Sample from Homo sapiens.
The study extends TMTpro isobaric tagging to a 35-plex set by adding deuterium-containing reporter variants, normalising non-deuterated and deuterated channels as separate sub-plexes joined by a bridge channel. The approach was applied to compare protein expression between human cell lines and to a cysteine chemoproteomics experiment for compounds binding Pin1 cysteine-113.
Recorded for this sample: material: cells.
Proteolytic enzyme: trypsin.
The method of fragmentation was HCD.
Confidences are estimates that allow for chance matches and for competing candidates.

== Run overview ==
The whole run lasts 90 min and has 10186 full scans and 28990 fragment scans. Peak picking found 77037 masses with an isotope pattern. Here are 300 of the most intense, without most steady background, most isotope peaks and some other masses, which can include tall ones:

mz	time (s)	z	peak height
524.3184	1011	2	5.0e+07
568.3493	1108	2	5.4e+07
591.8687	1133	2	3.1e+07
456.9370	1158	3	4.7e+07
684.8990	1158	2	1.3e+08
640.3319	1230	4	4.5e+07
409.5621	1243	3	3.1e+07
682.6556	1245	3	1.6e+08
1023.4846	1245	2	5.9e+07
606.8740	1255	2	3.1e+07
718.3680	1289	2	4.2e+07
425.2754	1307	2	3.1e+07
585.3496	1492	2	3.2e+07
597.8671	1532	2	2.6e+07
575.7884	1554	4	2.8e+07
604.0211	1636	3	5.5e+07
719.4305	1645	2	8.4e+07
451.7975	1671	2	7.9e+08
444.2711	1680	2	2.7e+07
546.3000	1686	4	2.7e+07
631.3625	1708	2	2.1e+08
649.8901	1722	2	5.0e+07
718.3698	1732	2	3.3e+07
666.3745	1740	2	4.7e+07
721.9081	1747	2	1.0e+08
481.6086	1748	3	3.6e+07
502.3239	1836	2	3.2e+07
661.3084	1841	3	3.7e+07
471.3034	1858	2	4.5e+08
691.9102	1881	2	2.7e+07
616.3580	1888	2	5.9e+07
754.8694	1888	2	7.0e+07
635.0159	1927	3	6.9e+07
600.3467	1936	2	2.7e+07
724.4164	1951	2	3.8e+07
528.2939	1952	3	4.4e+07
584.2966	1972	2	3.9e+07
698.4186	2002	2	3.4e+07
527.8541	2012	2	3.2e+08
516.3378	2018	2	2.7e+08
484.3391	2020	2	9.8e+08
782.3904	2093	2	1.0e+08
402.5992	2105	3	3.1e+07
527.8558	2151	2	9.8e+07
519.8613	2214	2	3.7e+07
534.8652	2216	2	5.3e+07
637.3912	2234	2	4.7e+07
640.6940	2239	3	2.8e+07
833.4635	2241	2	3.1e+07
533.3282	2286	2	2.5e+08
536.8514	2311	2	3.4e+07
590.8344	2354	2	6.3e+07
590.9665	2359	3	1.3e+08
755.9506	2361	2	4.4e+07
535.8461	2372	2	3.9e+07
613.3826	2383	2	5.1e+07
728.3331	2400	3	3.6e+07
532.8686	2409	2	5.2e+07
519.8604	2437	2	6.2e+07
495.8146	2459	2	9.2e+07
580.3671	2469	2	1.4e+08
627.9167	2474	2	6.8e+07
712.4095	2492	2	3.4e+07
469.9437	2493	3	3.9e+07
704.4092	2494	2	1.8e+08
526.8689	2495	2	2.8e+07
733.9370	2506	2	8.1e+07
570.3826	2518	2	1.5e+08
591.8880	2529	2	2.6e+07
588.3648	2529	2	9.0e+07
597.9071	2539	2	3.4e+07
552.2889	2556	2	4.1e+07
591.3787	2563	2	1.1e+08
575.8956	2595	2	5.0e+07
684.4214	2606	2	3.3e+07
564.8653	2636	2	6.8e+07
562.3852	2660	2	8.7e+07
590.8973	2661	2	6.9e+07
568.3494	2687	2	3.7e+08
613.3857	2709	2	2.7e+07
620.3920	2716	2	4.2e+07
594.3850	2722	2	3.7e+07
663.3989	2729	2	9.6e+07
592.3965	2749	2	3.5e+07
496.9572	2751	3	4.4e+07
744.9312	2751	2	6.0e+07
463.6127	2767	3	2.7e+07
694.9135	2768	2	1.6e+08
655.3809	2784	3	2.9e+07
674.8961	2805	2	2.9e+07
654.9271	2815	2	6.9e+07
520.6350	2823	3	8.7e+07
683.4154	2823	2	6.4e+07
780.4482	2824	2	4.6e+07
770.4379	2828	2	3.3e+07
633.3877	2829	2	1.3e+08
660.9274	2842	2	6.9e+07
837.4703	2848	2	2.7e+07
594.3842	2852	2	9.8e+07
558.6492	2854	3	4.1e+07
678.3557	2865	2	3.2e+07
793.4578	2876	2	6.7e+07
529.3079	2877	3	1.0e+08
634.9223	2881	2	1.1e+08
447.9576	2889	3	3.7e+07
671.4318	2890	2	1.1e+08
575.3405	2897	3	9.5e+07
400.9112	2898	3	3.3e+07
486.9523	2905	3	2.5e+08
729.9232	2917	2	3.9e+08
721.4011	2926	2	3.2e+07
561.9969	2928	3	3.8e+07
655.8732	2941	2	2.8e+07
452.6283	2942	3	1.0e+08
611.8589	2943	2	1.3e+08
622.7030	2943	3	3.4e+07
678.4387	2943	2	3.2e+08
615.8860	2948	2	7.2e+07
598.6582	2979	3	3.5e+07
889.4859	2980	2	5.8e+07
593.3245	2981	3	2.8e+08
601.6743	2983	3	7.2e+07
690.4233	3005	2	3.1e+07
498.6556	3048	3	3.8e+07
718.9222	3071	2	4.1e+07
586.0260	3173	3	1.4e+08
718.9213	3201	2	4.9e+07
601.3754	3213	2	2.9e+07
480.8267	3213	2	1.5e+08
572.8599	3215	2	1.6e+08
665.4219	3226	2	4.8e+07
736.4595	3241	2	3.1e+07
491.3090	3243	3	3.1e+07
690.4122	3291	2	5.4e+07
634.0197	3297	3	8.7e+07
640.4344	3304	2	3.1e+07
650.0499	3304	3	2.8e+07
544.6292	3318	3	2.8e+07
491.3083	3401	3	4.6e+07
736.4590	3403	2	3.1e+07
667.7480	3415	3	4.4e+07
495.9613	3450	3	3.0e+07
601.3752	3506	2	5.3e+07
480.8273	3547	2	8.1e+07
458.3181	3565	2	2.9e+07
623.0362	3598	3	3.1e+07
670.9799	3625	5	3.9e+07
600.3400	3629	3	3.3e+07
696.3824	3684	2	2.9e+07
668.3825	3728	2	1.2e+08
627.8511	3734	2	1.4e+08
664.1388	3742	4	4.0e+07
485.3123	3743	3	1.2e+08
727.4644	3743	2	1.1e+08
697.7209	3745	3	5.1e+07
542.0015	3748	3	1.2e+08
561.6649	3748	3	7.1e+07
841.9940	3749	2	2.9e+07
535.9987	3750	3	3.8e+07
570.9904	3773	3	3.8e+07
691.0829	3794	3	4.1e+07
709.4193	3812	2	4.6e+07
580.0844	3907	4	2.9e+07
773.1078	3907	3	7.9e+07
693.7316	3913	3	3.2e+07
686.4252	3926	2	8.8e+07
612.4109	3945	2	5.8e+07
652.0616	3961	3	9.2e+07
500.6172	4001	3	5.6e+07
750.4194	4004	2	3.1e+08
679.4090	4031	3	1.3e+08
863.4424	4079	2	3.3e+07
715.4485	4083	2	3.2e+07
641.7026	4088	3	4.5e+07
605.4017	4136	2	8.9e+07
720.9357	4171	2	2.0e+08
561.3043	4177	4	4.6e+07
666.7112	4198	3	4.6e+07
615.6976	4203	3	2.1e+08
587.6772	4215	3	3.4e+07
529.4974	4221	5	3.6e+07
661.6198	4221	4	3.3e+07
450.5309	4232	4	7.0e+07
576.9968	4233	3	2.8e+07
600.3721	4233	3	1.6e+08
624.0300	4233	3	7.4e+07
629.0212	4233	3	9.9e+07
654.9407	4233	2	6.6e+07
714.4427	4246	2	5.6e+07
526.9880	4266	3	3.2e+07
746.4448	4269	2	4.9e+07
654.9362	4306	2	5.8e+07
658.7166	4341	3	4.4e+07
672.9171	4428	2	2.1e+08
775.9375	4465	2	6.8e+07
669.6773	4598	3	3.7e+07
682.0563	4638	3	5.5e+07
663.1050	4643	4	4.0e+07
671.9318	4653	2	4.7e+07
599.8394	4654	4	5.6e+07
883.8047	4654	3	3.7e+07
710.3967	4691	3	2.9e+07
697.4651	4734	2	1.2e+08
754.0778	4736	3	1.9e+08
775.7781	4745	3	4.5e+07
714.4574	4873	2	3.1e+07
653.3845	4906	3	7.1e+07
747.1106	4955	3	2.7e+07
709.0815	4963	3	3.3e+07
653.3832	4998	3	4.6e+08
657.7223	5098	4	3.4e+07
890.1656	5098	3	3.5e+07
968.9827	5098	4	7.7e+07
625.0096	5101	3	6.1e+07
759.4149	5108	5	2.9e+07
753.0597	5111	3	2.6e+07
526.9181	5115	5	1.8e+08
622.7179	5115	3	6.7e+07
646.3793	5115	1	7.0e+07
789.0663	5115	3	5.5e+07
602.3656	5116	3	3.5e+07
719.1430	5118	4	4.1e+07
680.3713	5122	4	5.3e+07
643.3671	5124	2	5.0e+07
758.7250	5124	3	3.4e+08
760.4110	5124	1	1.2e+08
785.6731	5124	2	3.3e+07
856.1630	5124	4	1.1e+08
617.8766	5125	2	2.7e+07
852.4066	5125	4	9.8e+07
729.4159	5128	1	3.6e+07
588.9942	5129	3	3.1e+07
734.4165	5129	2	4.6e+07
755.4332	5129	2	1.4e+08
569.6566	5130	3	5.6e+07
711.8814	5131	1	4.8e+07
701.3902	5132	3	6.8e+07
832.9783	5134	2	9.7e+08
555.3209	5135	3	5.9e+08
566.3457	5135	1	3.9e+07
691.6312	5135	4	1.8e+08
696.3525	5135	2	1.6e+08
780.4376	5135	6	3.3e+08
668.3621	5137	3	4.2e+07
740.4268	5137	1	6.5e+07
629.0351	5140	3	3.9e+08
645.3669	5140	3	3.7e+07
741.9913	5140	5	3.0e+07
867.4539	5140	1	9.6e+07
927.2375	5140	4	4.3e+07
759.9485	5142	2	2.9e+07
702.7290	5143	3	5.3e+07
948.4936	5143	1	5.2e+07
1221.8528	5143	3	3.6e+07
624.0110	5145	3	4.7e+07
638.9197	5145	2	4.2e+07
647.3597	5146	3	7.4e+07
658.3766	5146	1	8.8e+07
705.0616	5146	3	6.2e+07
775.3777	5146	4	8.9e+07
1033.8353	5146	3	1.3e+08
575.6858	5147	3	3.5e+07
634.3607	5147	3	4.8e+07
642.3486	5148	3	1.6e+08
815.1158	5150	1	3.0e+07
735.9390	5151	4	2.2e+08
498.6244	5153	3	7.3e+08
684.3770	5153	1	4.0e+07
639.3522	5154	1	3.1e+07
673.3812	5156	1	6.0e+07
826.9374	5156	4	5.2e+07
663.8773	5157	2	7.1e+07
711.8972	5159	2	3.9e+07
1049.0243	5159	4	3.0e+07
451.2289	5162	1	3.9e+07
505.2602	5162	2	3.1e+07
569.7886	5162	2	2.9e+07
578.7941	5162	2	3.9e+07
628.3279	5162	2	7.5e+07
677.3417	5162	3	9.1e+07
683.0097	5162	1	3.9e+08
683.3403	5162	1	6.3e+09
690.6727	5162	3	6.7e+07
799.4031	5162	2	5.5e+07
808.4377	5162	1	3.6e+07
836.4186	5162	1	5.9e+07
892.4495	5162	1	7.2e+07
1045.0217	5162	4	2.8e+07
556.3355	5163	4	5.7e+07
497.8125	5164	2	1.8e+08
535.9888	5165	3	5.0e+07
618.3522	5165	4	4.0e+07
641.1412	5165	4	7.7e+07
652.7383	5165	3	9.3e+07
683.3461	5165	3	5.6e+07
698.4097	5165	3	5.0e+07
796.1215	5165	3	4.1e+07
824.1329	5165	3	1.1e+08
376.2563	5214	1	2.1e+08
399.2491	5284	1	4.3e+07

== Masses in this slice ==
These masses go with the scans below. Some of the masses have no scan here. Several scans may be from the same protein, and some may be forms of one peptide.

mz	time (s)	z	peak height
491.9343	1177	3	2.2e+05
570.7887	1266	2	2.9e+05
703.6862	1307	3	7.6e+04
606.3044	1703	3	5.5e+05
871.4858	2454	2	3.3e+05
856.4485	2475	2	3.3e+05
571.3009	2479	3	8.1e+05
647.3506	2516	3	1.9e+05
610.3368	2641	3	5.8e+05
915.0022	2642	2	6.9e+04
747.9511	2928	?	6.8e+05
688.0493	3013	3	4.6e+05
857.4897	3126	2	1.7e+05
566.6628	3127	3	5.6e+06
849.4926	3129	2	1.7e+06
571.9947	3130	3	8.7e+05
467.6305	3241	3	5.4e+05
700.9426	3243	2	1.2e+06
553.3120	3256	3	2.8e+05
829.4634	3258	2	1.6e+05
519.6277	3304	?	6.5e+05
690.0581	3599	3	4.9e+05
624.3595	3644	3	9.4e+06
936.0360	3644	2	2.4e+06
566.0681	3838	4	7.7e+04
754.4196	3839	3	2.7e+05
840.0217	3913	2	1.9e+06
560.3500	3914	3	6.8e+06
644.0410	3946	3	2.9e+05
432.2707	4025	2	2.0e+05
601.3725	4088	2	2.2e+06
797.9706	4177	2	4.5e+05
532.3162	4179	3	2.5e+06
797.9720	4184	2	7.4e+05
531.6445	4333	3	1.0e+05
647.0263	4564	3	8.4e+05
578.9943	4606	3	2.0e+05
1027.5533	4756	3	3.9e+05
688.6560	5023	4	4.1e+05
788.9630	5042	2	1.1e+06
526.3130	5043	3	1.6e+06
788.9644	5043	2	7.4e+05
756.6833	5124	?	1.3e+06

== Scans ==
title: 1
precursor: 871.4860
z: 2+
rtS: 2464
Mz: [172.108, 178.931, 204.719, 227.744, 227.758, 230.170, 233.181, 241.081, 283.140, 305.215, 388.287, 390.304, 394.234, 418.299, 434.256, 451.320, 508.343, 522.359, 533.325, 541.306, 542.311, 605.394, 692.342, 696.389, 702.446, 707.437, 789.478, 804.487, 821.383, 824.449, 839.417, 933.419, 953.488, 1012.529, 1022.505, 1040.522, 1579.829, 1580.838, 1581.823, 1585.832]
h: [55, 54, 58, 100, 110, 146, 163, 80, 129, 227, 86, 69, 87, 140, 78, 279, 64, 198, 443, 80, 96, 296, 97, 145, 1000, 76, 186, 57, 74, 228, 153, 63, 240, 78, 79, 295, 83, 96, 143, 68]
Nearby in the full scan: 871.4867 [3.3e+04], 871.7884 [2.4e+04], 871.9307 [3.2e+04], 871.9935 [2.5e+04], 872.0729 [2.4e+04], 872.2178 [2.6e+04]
Putative IDs:
1. (+304.21)-LDYQESPPGK(+304.21) | firm
From: Inter-alpha-trypsin inhibitor heavy chain H4 (ITIH4, Q3T052, Bos taurus), a common contaminant
Peak labels:
305.215,tag ion
390.304,a1+
418.299,b1+
451.320,y1+
508.343,y2+
533.325,b2+
605.394,y3+
696.389,b3+
702.446,y4+
789.478,y5+
824.449,b4+
953.488,b5+
1012.529,a6+
1022.505,b6-H2O+
1040.522,b6+

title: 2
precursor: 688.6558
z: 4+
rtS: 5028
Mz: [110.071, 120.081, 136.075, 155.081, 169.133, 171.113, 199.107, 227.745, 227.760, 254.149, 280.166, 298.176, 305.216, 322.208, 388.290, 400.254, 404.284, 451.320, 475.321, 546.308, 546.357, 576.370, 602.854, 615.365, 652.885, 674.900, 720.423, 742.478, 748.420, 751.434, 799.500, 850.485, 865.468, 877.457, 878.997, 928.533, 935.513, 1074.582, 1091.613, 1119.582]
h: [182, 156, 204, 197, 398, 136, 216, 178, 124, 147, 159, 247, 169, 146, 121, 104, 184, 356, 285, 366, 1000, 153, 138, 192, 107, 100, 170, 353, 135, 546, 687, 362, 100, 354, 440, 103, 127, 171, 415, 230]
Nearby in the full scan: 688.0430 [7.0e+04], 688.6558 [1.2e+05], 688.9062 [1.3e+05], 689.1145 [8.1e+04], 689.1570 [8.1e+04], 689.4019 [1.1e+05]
Putative IDs:
1. (+304.21)-VAAPVGPVGPTPTVLPMGAPVPR(+14.02)PR | speculative
From: Splicing factor 3B subunit 2 (SF3B2, Q13435), if the peptide is right
Peak labels:
155.081,internal GP
171.113,internal PT-CO
199.107,internal PT
254.149,internal PVG
280.166,internal PTV-H2O
298.176,internal PTV
305.216,tag ion
404.284,b1+
475.321,b2+
546.308,y10++
546.357,b3+
602.854,y11++
742.478,b5+
751.434,y14++
799.500,b6+
850.485,y16++
878.997,y17++
928.533,y18++
1074.582,y10-NH3+
1091.613,y10+

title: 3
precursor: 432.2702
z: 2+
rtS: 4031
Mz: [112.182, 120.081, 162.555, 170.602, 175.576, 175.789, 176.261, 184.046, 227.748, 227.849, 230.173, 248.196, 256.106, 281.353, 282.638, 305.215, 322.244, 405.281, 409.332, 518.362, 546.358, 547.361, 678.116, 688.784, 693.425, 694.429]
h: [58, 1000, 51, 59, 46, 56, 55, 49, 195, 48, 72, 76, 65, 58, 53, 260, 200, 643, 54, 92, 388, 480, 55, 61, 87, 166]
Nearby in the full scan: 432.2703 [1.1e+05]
Putative IDs: unknown

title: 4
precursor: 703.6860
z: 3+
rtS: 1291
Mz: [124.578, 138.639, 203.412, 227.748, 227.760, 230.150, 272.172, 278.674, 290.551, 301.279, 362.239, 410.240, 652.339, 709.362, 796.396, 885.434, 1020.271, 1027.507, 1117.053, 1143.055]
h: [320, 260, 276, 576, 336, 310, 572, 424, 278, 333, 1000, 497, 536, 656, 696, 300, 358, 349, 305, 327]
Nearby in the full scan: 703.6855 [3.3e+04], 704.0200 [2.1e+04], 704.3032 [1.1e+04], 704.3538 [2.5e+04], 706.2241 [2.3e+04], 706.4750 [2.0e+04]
Putative IDs:
1. (+304.21)-GPPPTTEEEASGPPGEPR | good
From: Protein capicua homolog (CIC, Q96RK0)
Peak labels:
272.172,y2+
362.239,b1+
652.339,y6+
709.362,y7+
796.396,y8+

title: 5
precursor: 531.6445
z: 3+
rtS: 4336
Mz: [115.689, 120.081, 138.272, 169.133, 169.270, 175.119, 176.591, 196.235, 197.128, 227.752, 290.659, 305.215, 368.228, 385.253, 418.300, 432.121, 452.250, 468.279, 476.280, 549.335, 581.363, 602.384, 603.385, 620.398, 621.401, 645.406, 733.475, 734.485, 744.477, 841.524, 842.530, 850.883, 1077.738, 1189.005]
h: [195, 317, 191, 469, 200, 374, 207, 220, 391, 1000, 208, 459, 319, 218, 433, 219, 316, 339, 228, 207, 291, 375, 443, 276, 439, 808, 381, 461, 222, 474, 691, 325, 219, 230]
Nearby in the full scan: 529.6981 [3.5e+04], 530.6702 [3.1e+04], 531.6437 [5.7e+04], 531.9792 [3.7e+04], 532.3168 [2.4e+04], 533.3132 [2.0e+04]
Putative IDs:
1. (+304.21)-M(+15.99)AGATPVFIPLR | firm
From: Kynurenine--oxoglutarate transaminase 3 (KYAT3, Q6YP21)
Peak labels:
120.081,imm F
175.119,y1+
305.215,tag ion
368.228,y3-NH3+
385.253,y3+
452.250,b1+
645.406,y5+
744.477,y6+
841.524,y7+

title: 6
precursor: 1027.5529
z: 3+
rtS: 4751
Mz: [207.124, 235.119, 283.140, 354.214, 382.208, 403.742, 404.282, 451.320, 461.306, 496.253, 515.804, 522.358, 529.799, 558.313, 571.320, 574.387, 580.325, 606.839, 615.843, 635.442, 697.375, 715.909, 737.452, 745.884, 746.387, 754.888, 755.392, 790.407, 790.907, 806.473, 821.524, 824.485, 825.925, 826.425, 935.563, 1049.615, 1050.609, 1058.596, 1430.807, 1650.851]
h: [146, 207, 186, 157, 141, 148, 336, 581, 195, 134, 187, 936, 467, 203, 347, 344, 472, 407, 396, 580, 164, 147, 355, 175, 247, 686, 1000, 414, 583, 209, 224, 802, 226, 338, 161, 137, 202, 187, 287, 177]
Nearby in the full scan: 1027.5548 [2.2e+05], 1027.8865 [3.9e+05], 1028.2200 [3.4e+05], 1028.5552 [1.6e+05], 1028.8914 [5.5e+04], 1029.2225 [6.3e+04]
Putative IDs:
1. (+304.21)-VGIYSPHTAYDAAPQGVNNWLAK(+304.21) | firm
From: NIF3-like protein 1 (NIF3L1, Q9GZT8)
Peak labels:
207.124,internal PH-CO
235.119,internal PH
283.140,internal PQG
382.208,internal PQGV
404.282,b1+
451.320,y1+
461.306,b2+
496.253,internal PQGVN
522.358,y2+
529.799,b7++
571.320,b8-H2O++
574.387,b3+
580.325,b8++
606.839,b9-H2O++
615.843,b9++
635.442,y3+
697.375,b10++
715.909,y10++
737.452,b4+
745.884,b11-H2O++
746.387,b11-H2O++ M+1
754.888,b11++
755.392,b11++ M+1
790.407,b12++
790.907,b12++ M+1
806.473,b5-H2O+
821.524,y4+
824.485,b5+
825.925,b13++
826.425,b13++ M+1
935.563,y5+
1049.615,y6+
1058.596,b7+
1430.807,y10+
1650.851,b13+

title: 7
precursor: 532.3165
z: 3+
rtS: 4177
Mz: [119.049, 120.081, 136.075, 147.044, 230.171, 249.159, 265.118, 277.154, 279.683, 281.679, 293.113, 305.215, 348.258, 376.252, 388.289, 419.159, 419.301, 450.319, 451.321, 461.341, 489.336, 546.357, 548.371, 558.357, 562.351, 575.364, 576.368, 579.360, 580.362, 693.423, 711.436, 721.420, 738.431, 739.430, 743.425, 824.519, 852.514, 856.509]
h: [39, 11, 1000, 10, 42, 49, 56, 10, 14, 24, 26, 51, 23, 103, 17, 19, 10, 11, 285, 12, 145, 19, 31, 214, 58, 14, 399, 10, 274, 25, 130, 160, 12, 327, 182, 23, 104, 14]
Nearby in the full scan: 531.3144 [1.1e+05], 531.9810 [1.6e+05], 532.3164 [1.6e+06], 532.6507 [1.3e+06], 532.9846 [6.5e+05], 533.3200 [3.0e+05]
Putative IDs:
1. (+304.21)-ALSYLYEK(+304.21) | firm
From: Kynurenine--oxoglutarate transaminase 3 (KYAT3, Q6YP21)
Peak labels:
136.075,imm Y
249.159,internal YL-CO
265.118,internal YE-CO
277.154,internal YL
281.679,y2-H2O++
293.113,internal YE
305.215,tag ion
348.258,a1+
376.252,b1+
451.321,y1+
461.341,a2+
489.336,b2+
548.371,a3+
558.357,b3-H2O+
562.351,y2-H2O+
576.368,b3+
580.362,y2+
711.436,a4+
721.420,b4-H2O+
739.430,b4+
743.425,y3+
824.519,a5+
852.514,b5+
856.509,y4+

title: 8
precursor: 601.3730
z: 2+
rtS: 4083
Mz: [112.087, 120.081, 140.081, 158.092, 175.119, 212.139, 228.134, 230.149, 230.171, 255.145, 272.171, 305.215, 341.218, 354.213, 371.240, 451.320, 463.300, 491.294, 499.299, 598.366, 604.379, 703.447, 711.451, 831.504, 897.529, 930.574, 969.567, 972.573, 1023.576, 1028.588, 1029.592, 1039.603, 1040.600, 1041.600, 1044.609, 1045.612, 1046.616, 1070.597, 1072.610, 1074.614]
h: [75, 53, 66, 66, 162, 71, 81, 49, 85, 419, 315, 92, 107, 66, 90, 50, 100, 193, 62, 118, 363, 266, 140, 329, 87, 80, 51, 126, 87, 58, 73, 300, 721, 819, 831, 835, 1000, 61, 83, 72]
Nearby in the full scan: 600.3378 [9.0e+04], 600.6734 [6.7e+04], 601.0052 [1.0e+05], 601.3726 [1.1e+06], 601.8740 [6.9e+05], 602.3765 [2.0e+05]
Putative IDs:
1. (+304.21)-WLVQVPR | firm
From: AMP deaminase 2 (AMPD2, Q01433)
Peak labels:
112.087,imm R-NH3
158.092,y1-NH3+
175.119,y1+
255.145,y2-NH3+
272.171,y2+
305.215,tag ion
341.218,internal LVQ
354.213,y3-NH3+
371.240,y3+
463.300,a1+
491.294,b1+
499.299,y4+
598.366,y5+
604.379,b2+
703.447,b3+
711.451,y6+
831.504,b4+
930.574,b5+

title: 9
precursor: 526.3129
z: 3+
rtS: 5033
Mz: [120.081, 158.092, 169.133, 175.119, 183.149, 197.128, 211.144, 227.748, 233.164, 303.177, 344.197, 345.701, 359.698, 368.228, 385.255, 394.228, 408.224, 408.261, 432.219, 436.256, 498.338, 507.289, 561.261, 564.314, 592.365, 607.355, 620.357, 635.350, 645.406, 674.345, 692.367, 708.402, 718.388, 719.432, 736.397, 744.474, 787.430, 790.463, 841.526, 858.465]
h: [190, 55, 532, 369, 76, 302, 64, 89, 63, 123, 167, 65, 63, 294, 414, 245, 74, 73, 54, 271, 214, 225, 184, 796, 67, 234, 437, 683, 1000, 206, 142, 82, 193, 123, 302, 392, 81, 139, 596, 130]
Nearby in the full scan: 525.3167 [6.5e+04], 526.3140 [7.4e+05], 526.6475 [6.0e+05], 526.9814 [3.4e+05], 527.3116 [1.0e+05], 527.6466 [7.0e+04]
Relative to scan 5, this peptide measures about 15.99 Da lighter. Recurring here: that scan's y1+, y3+, y5+, y6+ and y7+. Shifted by that mass: scan 5's b1+ to 436.256.
Putative IDs:
1. (+304.21)-MAGATPVFIPLR | firm
From: Kynurenine--oxoglutarate transaminase 3 (KYAT3, Q6YP21)
Peak labels:
120.081,imm F
158.092,y1-NH3+
169.133,internal PV-CO
175.119,y1+
183.149,internal IP-CO
197.128,internal PV
211.144,internal IP
344.197,internal PVF
368.228,y3-NH3+
385.255,y3+
408.261,a1+
436.256,b1+
498.338,y4+
507.289,b2+
564.314,b3+
607.355,a4+
635.350,b4+
645.406,y5+
708.402,a5+
718.388,b5-H2O+
736.397,b5+
744.474,y6+
841.526,y7+

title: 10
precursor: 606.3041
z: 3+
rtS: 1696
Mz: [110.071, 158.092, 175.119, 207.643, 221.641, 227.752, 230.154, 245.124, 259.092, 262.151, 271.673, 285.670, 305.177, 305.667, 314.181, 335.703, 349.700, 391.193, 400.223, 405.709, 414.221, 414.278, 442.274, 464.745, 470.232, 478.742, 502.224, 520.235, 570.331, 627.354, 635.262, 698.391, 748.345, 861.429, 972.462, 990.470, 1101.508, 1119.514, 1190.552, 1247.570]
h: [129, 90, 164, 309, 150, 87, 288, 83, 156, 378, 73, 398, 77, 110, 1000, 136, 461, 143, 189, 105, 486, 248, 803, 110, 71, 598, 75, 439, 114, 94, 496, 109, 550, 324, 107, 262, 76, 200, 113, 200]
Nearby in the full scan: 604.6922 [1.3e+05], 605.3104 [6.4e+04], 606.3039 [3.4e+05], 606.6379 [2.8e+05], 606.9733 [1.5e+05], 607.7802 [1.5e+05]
Putative IDs:
1. (+304.21)-HQGAEELLDEESR | firm
From: Coiled-coil domain-containing protein 93 (CCDC93, Q567U6)
Peak labels:
110.071,imm H
158.092,y1-NH3+
175.119,y1+
221.641,b1++
245.124,y2-NH3+
259.092,internal EE
262.151,y2+
285.670,b2++
305.177,b3-H2O++
305.667,b3-NH3++
314.181,b3++
349.700,b4++
391.193,y3+
405.709,b5-NH3++
414.221,b5++
414.278,a1+
442.274,b1+
470.232,b6-NH3++
478.742,b6++
502.224,y4-H2O+
520.235,y4+
570.331,b2+
627.354,b3+
635.262,y5+
698.391,b4+
748.345,y6+
861.429,y7+
972.462,y8-H2O+
990.470,y8+
1101.508,y9-H2O+
1119.514,y9+
1190.552,y10+
1247.570,y11+

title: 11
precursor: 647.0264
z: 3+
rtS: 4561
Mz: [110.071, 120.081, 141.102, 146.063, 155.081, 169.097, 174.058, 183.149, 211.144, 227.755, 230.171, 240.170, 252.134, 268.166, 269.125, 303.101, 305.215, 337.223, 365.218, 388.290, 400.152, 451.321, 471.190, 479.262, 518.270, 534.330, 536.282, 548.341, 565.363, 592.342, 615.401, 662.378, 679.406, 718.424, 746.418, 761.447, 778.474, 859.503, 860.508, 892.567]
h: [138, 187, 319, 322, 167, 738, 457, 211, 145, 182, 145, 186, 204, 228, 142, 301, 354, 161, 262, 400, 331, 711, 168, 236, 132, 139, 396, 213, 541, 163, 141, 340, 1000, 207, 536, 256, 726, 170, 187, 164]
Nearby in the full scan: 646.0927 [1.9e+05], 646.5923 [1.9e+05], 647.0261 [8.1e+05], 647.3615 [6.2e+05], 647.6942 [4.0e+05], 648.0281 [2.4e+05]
Putative IDs:
1. (+42.01)-MEPAVGGPGPLIVNNK(+304.21) | firm
From: Striatin-interacting protein 1 (STRIP1, Q5VSL9)
Peak labels:
141.102,internal PA-CO
146.063,a1+
155.081,internal GP
169.097,internal PA
174.058,b1+
183.149,internal PL-CO
211.144,internal PL
252.134,internal PGP
268.166,internal PAV
269.125,internal GGPG
303.101,b2+
305.215,tag ion
365.218,internal PGPL
400.152,b3+
451.321,y1+
471.190,b4+
479.262,internal PAVGGP
548.341,y2-NH3+
565.363,y2+
662.378,y3-NH3+
679.406,y3+
761.447,y4-NH3+
778.474,y4+

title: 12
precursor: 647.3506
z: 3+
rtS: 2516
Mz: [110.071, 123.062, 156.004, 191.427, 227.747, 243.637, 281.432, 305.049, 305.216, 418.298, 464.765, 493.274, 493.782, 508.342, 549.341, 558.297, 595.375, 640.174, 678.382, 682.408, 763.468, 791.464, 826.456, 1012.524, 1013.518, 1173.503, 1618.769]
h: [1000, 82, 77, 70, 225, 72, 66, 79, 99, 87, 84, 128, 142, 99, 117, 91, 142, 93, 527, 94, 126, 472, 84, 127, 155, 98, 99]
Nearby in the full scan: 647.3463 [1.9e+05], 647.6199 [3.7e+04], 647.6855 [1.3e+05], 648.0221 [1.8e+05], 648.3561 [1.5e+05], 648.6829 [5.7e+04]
Putative IDs:
1. (+304.21)-LMELHGEGSSSGK(+304.21) | firm
From: Small ribosomal subunit protein eS1 (RPS3A, P61247)
Peak labels:
110.071,imm H
305.216,tag ion
418.298,b1+
464.765,b5++
493.274,b6++
508.342,y2+
549.341,b2+
595.375,y3+
678.382,b3+
682.408,y4+
763.468,a4+
791.464,b4+
826.456,y6+
1012.524,y8+

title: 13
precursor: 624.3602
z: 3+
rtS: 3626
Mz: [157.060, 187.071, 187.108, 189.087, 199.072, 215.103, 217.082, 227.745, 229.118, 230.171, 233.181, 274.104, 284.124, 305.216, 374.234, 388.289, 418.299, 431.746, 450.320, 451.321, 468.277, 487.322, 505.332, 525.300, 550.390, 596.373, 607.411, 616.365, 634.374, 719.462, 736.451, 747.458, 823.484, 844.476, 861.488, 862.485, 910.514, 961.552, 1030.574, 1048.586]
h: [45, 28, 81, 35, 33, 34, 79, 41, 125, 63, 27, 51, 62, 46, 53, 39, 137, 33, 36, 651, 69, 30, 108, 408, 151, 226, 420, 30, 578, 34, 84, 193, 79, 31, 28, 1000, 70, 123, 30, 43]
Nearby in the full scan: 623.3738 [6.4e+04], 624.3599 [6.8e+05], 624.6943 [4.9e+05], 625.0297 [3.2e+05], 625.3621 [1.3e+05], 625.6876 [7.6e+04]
Putative IDs:
1. (+304.21)-LSEIDVSSEGVK(+304.21) | firm
From: EF-hand domain-containing protein D2 (EFHD2, Q96C19)
Peak labels:
187.071,internal EG
187.108,internal VS
189.087,internal SE-CO
199.072,internal SE-H2O
215.103,internal DV
217.082,internal SE
229.118,internal ID
274.104,internal SEG
305.216,tag ion
418.299,b1+
451.321,y1+
487.322,b2-H2O+
505.332,b2+
550.390,y2+
607.411,y3+
616.365,b3-H2O+
634.374,b3+
719.462,a4+
736.451,y4+
747.458,b4+
823.484,y5+
844.476,b5-H2O+
862.485,b5+
910.514,y6+
961.552,b6+
1030.574,b7-H2O+
1048.586,b7+

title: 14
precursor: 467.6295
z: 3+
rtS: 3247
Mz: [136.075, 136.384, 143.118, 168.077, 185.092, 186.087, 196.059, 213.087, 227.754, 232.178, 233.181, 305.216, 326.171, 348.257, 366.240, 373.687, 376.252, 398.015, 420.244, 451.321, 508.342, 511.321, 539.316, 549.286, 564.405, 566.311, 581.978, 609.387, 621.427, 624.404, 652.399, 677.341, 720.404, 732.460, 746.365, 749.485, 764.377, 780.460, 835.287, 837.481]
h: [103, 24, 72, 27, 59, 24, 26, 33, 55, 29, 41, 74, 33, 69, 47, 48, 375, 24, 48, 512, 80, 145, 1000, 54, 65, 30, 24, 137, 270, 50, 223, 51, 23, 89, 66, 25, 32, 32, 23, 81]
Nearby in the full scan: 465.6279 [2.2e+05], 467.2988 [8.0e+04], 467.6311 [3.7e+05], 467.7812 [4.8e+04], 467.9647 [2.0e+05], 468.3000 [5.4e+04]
Putative IDs:
1. (+304.21)-AYIQGLK(+304.21) | firm
From: All-trans-retinol 13,14-reductase (RETSAT, Q6NUM9)
Peak labels:
136.075,imm Y
186.087,internal QG
305.216,tag ion
348.257,a1+
376.252,b1+
451.321,y1+
511.321,a2+
539.316,b2+
564.405,y2+
621.427,y3+
624.404,a3+
652.399,b3+
732.460,y4-NH3+
749.485,y4+
780.460,b4+
837.481,b5+

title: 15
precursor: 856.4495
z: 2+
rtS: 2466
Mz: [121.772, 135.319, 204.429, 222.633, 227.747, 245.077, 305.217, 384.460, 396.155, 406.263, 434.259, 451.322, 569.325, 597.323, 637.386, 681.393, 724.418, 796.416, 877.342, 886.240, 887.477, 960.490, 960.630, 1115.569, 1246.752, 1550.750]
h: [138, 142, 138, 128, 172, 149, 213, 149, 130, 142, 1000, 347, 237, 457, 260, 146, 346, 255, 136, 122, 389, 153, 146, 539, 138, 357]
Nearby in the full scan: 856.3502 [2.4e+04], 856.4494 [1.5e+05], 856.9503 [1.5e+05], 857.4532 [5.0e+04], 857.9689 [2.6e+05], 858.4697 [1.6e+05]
Putative IDs:
1. (+304.21)-EYPMYSGEK(+304.21) | firm
From: All-trans-retinol 13,14-reductase (RETSAT, Q6NUM9)
Peak labels:
305.217,tag ion
406.263,a1+
434.259,b1+
451.322,y1+
569.325,a2+
597.323,b2+
637.386,y3+
724.418,y4+
887.477,y5+
1115.569,y7+

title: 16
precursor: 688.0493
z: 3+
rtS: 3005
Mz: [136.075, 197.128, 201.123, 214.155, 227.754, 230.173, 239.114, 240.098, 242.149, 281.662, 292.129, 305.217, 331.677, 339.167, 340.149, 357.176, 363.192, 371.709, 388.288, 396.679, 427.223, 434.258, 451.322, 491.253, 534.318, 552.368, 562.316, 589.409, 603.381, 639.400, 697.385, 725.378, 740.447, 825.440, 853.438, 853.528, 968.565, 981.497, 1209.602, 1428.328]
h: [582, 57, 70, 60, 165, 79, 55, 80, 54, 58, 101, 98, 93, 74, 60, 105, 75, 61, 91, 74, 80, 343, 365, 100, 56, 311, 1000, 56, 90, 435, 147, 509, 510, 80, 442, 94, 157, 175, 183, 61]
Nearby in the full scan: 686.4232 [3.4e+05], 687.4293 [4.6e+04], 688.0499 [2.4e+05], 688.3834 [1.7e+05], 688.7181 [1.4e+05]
Putative IDs:
1. (+304.21)-EQYQQLDITSTK(+304.21) | firm
From: Girdin (CCDC88A, Q3V6T2)
Peak labels:
136.075,imm Y
214.155,internal QL-CO
242.149,internal QL
292.129,internal QY
305.217,tag ion
357.176,internal QLD
434.258,b1+
451.322,y1+
534.318,a2+
552.368,y2+
562.316,b2+
639.400,y3+
697.385,a3+
725.378,b3+
740.447,y4+
825.440,a4+
853.438,b4+
853.528,y5+
968.565,y6+
981.497,b5+
1209.602,b7+

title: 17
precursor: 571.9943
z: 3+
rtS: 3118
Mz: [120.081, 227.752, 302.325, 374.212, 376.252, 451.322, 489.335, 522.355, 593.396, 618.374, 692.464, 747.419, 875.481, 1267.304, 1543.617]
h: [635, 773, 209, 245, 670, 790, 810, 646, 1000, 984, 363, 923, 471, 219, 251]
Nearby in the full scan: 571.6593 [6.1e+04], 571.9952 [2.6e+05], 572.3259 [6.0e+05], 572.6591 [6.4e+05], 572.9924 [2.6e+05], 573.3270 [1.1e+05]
Putative IDs:
1. (+304.21)-AIEEQM(+15.99)VAAK(+304.21) | firm
From: RNA cytidine acetyltransferase (NAT10, Q9H0A0)
Peak labels:
376.252,b1+
451.322,y1+
489.335,b2+
522.355,y2+
593.396,y3+
618.374,b3+
692.464,y4+
747.419,b4+
875.481,b5+

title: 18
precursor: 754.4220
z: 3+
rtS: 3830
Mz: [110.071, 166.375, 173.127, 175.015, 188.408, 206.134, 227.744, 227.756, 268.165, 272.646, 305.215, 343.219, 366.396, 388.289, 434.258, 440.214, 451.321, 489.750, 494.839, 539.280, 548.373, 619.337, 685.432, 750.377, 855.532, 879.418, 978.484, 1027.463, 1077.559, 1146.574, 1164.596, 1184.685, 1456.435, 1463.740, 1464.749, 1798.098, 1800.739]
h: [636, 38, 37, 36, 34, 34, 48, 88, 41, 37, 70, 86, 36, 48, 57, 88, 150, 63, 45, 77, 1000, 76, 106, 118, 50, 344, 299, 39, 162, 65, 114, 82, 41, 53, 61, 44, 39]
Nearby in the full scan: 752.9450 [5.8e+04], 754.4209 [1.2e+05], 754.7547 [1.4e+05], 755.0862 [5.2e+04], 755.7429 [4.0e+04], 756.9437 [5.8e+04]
Putative IDs:
1. (+304.21)-EQGMEVVSIEGIHPK(+304.21) | firm
From: Kelch-like ECH-associated protein 1 (KEAP1, Q14145)
Peak labels:
110.071,imm H
305.215,tag ion
343.219,y3++
434.258,b1+
451.321,y1+
548.373,y2+
619.337,b3+
685.432,y3+
750.377,b4+
855.532,y5+
879.418,b5+
978.484,b6+
1077.559,b7+
1146.574,b8-H2O+
1164.596,b8+
1184.685,y8+
1463.740,b11+
1464.749,b11+ M+1

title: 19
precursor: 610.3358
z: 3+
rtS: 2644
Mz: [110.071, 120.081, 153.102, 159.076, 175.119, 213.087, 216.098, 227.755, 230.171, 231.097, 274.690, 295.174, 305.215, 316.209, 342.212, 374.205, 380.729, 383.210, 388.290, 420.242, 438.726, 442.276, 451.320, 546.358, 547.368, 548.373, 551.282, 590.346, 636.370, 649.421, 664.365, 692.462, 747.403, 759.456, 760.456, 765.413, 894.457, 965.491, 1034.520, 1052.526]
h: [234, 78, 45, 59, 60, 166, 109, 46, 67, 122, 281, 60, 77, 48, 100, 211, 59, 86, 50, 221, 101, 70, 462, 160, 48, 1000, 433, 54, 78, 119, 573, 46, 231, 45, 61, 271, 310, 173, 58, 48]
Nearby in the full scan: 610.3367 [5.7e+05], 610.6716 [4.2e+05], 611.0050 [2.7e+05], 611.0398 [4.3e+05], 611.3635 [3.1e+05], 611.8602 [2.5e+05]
Putative IDs:
1. (+304.21)-DMITEASQTPK(+304.21) | firm
From: Large ribosomal subunit protein mL62 (MRPL58, Q14197)
Peak labels:
159.076,internal AS
213.087,internal TE-H2O
216.098,internal SQ
231.097,internal TE
274.690,y2++
305.215,tag ion
316.209,y3-H2O++
380.729,y4-NH3++
420.242,b1+
451.320,y1+
548.373,y2+
551.282,b2+
636.370,a3+
649.421,y3+
664.365,b3+
747.403,b4-H2O+
760.456,y4-NH3+
765.413,b4+
894.457,b5+
965.491,b6+
1034.520,b7-H2O+
1052.526,b7+

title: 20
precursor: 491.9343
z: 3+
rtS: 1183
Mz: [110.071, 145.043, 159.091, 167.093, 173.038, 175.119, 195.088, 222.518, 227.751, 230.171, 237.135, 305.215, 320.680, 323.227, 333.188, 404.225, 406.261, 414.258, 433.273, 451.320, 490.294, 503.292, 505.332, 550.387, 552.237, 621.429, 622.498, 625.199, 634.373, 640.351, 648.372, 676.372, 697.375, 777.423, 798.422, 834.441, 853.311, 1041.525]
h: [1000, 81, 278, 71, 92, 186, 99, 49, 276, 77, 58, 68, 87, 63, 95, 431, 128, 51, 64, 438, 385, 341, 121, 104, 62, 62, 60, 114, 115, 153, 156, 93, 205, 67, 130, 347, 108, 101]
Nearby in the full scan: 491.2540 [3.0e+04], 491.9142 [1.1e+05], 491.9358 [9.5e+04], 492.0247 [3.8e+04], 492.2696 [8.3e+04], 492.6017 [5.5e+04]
Putative IDs:
1. (+304.21)-GAGWTGHVAGTR | firm
From: Nicotinate-nucleotide pyrophosphorylase [carboxylating] (QPRT, Q15274)
Peak labels:
110.071,imm H
159.091,imm W
167.093,internal GH-CO
175.119,y1+
195.088,internal GH
237.135,internal HV
305.215,tag ion
320.680,y6++
333.188,y3+
404.225,y4+
433.273,b2+
490.294,b3+
503.292,y5+
640.351,y6+
676.372,b4+
697.375,y7+
777.423,b5+
798.422,y8+
834.441,b6+
1041.525,y10+

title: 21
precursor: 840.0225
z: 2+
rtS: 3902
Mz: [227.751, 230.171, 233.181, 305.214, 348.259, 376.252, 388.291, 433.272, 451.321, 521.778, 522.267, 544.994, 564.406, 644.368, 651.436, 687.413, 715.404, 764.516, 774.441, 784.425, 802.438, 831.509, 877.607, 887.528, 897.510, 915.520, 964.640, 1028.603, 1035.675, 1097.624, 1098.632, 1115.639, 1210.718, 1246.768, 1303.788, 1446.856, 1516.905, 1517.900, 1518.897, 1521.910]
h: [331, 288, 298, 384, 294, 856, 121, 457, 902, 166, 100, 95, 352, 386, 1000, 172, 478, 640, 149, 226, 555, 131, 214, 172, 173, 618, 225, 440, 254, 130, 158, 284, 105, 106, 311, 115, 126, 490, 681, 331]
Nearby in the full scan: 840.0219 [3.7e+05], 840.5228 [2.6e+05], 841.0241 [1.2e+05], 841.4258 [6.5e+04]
Putative IDs:
1. (+304.21)-AGPNASIISLK(+304.21) | firm
From: RNA cytidine acetyltransferase (NAT10, Q9H0A0)
Peak labels:
305.214,tag ion
348.259,a1+
376.252,b1+
433.272,b2+
451.321,y1+
564.406,y2+
644.368,b4+
651.436,y3+
687.413,a5+
715.404,b5+
764.516,y4+
774.441,a6+
784.425,b6-H2O+
802.438,b6+
831.509,parent-NH3++
877.607,y5+
887.528,a7+
897.510,b7-H2O+
915.520,b7+
964.640,y6+
1028.603,b8+
1035.675,y7+
1097.624,b9-H2O+
1098.632,b9-H2O+ M+1
1115.639,b9+
1210.718,b10-H2O+
1246.768,y9+
1303.788,y10+

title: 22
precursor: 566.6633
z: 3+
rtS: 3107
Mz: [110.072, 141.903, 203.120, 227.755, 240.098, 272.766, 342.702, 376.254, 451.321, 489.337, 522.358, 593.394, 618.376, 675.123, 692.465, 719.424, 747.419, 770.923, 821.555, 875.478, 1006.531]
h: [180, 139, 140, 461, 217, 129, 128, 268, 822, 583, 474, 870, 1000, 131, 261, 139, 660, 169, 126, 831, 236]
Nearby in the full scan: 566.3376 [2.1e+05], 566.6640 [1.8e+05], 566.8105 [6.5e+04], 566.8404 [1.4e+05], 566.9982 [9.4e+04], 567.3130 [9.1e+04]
Compared with scan 17, this peptide measures about 15.99 Da lighter. Recurring here: scan 17's b2+, b3+, b4+, b5+, y1+, y2+, y3+ and y4+.
Putative IDs:
1. (+304.21)-AIEEQMVAAK(+304.21) | firm
From: RNA cytidine acetyltransferase (NAT10, Q9H0A0)
Peak labels:
376.254,b1+
451.321,y1+
489.337,b2+
522.358,y2+
593.394,y3+
618.376,b3+
692.465,y4+
719.424,a4+
747.419,b4+
875.478,b5+
1006.531,b6+

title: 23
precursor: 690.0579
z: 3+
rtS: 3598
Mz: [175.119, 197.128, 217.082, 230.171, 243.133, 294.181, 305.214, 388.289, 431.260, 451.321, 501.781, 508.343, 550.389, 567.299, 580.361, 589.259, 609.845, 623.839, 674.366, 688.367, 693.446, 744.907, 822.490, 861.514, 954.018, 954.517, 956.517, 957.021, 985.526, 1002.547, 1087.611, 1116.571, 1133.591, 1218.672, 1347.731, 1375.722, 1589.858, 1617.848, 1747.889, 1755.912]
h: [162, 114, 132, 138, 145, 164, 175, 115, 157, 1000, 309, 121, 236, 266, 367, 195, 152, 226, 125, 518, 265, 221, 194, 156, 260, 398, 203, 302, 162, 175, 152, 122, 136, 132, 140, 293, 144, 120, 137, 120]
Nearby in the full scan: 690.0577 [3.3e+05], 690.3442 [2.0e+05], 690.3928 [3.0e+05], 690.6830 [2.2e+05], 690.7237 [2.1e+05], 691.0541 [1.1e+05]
Putative IDs:
1. (+304.21)-VRPSEEMLELEK(+304.21) | firm
From: PALM2-AKAP2 fusion protein (PALM2AKAP2, Q9Y2D5)
Peak labels:
217.082,internal SE
243.133,internal LE
305.214,tag ion
451.321,y1+
501.781,b6++
567.299,b7++
580.361,y2+
623.839,b8++
688.367,b9++
693.446,y3+
744.907,b10++
822.490,y4+
985.526,b6-NH3+
1002.547,b6+
1116.571,b7-NH3+
1133.591,b7+
1347.731,a9+
1375.722,b9+
1589.858,a11+
1617.848,b11+

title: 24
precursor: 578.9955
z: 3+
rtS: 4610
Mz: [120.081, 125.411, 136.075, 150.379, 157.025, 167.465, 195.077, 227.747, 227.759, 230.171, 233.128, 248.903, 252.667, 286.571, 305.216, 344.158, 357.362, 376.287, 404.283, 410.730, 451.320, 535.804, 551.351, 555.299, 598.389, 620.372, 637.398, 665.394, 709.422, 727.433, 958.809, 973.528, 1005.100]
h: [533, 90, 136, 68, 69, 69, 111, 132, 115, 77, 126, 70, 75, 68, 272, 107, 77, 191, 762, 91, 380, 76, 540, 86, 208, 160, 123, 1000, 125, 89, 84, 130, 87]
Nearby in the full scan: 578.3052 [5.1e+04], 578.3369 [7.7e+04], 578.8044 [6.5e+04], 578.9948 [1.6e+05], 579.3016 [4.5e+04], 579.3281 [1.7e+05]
Putative IDs:
1. (+304.21)-VFNPYT(-18.01)EFK(+304.21) | good
From: EF-hand domain-containing protein D2 (EFHD2, Q96C19)
Peak labels:
120.081,imm F
136.075,imm Y
305.216,tag ion
376.287,a1+
404.283,b1+
451.320,y1+
551.351,b2+
598.389,y2+
637.398,a3+
665.394,b3+
709.422,y3-H2O+
727.433,y3+
973.528,y5+

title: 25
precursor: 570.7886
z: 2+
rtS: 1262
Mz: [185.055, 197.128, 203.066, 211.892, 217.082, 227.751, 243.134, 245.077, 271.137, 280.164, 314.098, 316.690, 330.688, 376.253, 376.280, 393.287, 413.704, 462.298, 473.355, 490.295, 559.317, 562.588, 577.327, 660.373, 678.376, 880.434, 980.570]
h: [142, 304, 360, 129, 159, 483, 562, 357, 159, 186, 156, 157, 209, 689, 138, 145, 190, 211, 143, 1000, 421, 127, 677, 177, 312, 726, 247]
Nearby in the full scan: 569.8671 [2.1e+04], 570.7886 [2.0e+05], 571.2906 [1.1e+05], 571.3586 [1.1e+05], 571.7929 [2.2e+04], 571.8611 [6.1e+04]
Putative IDs:
1. (+304.21)-ANSTSDEL | firm
From: Multiple inositol polyphosphate phosphatase 1 (MINPP1, Q9UNW1)
Peak labels:
185.055,internal SD-H2O
203.066,internal SD
217.082,internal DE-CO
243.134,y2-H2O+
245.077,internal DE
376.253,b1+
462.298,a2+
490.295,b2+
559.317,b3-H2O+
577.327,b3+
678.376,b4+
880.434,b6+

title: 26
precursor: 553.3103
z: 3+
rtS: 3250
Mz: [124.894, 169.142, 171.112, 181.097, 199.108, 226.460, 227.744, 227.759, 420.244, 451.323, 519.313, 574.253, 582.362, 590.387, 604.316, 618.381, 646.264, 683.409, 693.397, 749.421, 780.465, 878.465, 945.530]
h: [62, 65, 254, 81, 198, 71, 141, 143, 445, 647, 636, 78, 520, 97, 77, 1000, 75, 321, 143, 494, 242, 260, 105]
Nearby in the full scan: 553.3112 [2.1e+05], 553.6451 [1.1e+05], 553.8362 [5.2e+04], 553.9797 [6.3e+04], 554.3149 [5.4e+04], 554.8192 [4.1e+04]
Putative IDs:
1. (+304.21)-DVVMEPTMK(+304.21) | firm
From: RNA cytidine acetyltransferase (NAT10, Q9H0A0)
Peak labels:
171.112,internal PT-CO
181.097,internal PT-H2O
199.108,internal PT
420.244,b1+
451.323,y1+
519.313,b2+
582.362,y2+
590.387,a3+
618.381,b3+
683.409,y3+
749.421,b4+
780.465,y4+
878.465,b5+

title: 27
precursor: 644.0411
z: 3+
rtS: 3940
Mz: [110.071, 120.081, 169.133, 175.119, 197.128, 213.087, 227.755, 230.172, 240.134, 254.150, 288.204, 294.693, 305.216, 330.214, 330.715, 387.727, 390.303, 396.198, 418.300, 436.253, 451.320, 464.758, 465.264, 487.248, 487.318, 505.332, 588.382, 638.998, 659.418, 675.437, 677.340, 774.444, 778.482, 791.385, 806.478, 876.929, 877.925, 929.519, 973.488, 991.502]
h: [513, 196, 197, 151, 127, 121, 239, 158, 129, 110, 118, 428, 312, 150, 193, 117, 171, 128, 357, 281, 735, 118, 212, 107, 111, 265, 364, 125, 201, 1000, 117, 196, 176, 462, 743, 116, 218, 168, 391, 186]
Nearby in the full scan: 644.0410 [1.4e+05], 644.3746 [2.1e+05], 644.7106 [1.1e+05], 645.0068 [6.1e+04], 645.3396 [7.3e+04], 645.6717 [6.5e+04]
Putative IDs:
1. (+304.21)-ISLGMPVGPN(+0.98)AHK(+304.21) | firm
From: Splicing factor 3B subunit 2 (SF3B2, Q13435)
Peak labels:
110.071,imm H
169.133,internal PV-CO
197.128,internal PV
213.087,internal PN(+0.98)
254.150,internal PVG
294.693,y2++
305.216,tag ion
330.214,y3++
387.727,y4++
390.303,a1+
418.300,b1+
436.253,y5++
451.320,y1+
464.758,y6++
487.318,b2-H2O+
505.332,b2+
588.382,y2+
659.418,y3+
675.437,b4+
774.444,y4+
778.482,a5+
806.478,b5+

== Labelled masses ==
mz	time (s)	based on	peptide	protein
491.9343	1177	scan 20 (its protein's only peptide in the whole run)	(+304.21)-GAGWTGHVAGTR	QPRT (rests on one peptide)
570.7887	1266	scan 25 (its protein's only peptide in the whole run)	(+304.21)-ANSTSDEL	MINPP1 (rests on one peptide)
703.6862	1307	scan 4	(+304.21)-GPPPTTEEEASGPPGEPR	CIC
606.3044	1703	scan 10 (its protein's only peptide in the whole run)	(+304.21)-HQGAEELLDEESR	CCDC93 (rests on one peptide)
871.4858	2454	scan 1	(+304.21)-LDYQESPPGK(+304.21)	ITIH4 of Bos taurus, a contaminant
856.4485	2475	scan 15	(+304.21)-EYPMYSGEK(+304.21)	RETSAT
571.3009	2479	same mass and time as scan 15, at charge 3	(+304.21)-EYPMYSGEK(+304.21)	RETSAT
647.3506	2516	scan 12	(+304.21)-LMELHGEGSSSGK(+304.21)	RPS3A
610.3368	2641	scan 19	(+304.21)-DMITEASQTPK(+304.21)	MRPL58
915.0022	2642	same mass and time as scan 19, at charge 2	(+304.21)-DMITEASQTPK(+304.21)	MRPL58
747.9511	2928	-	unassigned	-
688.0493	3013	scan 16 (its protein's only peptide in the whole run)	(+304.21)-EQYQQLDITSTK(+304.21)	CCDC88A (rests on one peptide)
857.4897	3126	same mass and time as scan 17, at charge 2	(+304.21)-AIEEQM(+15.99)VAAK(+304.21)	NAT10
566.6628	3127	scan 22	(+304.21)-AIEEQMVAAK(+304.21)	NAT10
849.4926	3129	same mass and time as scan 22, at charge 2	(+304.21)-AIEEQMVAAK(+304.21)	NAT10
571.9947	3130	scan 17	(+304.21)-AIEEQM(+15.99)VAAK(+304.21)	NAT10
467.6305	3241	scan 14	(+304.21)-AYIQGLK(+304.21)	RETSAT
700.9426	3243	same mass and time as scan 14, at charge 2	(+304.21)-AYIQGLK(+304.21)	RETSAT
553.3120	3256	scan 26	(+304.21)-DVVMEPTMK(+304.21)	NAT10
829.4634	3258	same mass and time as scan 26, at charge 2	(+304.21)-DVVMEPTMK(+304.21)	NAT10
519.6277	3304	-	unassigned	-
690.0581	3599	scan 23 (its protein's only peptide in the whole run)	(+304.21)-VRPSEEMLELEK(+304.21)	PALM2AKAP2 (rests on one peptide)
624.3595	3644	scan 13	(+304.21)-LSEIDVSSEGVK(+304.21)	EFHD2
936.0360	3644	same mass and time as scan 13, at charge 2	(+304.21)-LSEIDVSSEGVK(+304.21)	EFHD2
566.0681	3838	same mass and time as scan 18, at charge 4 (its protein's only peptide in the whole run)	(+304.21)-EQGMEVVSIEGIHPK(+304.21)	KEAP1 (rests on one peptide)
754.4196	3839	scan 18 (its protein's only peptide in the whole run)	(+304.21)-EQGMEVVSIEGIHPK(+304.21)	KEAP1 (rests on one peptide)
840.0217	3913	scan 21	(+304.21)-AGPNASIISLK(+304.21)	NAT10
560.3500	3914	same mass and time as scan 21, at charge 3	(+304.21)-AGPNASIISLK(+304.21)	NAT10
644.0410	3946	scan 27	(+304.21)-ISLGMPVGPN(+0.98)AHK(+304.21)	SF3B2
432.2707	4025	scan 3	unassigned	-
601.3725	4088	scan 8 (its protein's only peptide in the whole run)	(+304.21)-WLVQVPR	AMPD2 (rests on one peptide)
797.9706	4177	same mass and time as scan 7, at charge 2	(+304.21)-ALSYLYEK(+304.21)	KYAT3
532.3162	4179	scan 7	(+304.21)-ALSYLYEK(+304.21)	KYAT3
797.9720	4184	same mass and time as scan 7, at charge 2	(+304.21)-ALSYLYEK(+304.21)	KYAT3
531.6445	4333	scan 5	(+304.21)-M(+15.99)AGATPVFIPLR	KYAT3
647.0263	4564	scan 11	(+42.01)-MEPAVGGPGPLIVNNK(+304.21)	STRIP1
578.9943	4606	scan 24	(+304.21)-VFNPYT(-18.01)EFK(+304.21)	EFHD2
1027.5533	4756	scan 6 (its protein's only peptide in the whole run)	(+304.21)-VGIYSPHTAYDAAPQGVNNWLAK(+304.21)	NIF3L1 (rests on one peptide)
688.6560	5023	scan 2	(+304.21)-VAAPVGPVGPTPTVLPMGAPVPR(+14.02)PR (only a guess)	SF3B2, if the peptide is right
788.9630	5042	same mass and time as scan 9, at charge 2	(+304.21)-MAGATPVFIPLR	KYAT3
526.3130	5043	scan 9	(+304.21)-MAGATPVFIPLR	KYAT3
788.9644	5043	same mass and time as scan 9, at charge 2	(+304.21)-MAGATPVFIPLR	KYAT3
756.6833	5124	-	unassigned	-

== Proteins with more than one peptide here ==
- Scans 5, 7 and 9: 2 peptides of Kynurenine--oxoglutarate transaminase 3 (KYAT3, Q6YP21). These scans cover residues 109-116 and 168-179 of its 454 residues.
- Scans 13 and 24: 2 peptides of EF-hand domain-containing protein D2 (EFHD2, Q96C19). These scans cover residues 79-87 and 177-188 of its 240 residues.
- Scans 14 and 15: 2 peptides of All-trans-retinol 13,14-reductase (RETSAT, Q6NUM9). These scans cover residues 166-181 of its 610 residues.
- Scans 17, 21, 22 and 26: 3 peptides of RNA cytidine acetyltransferase (NAT10, Q9H0A0). These scans cover residues 913-931 and 979-989 of its 1025 residues.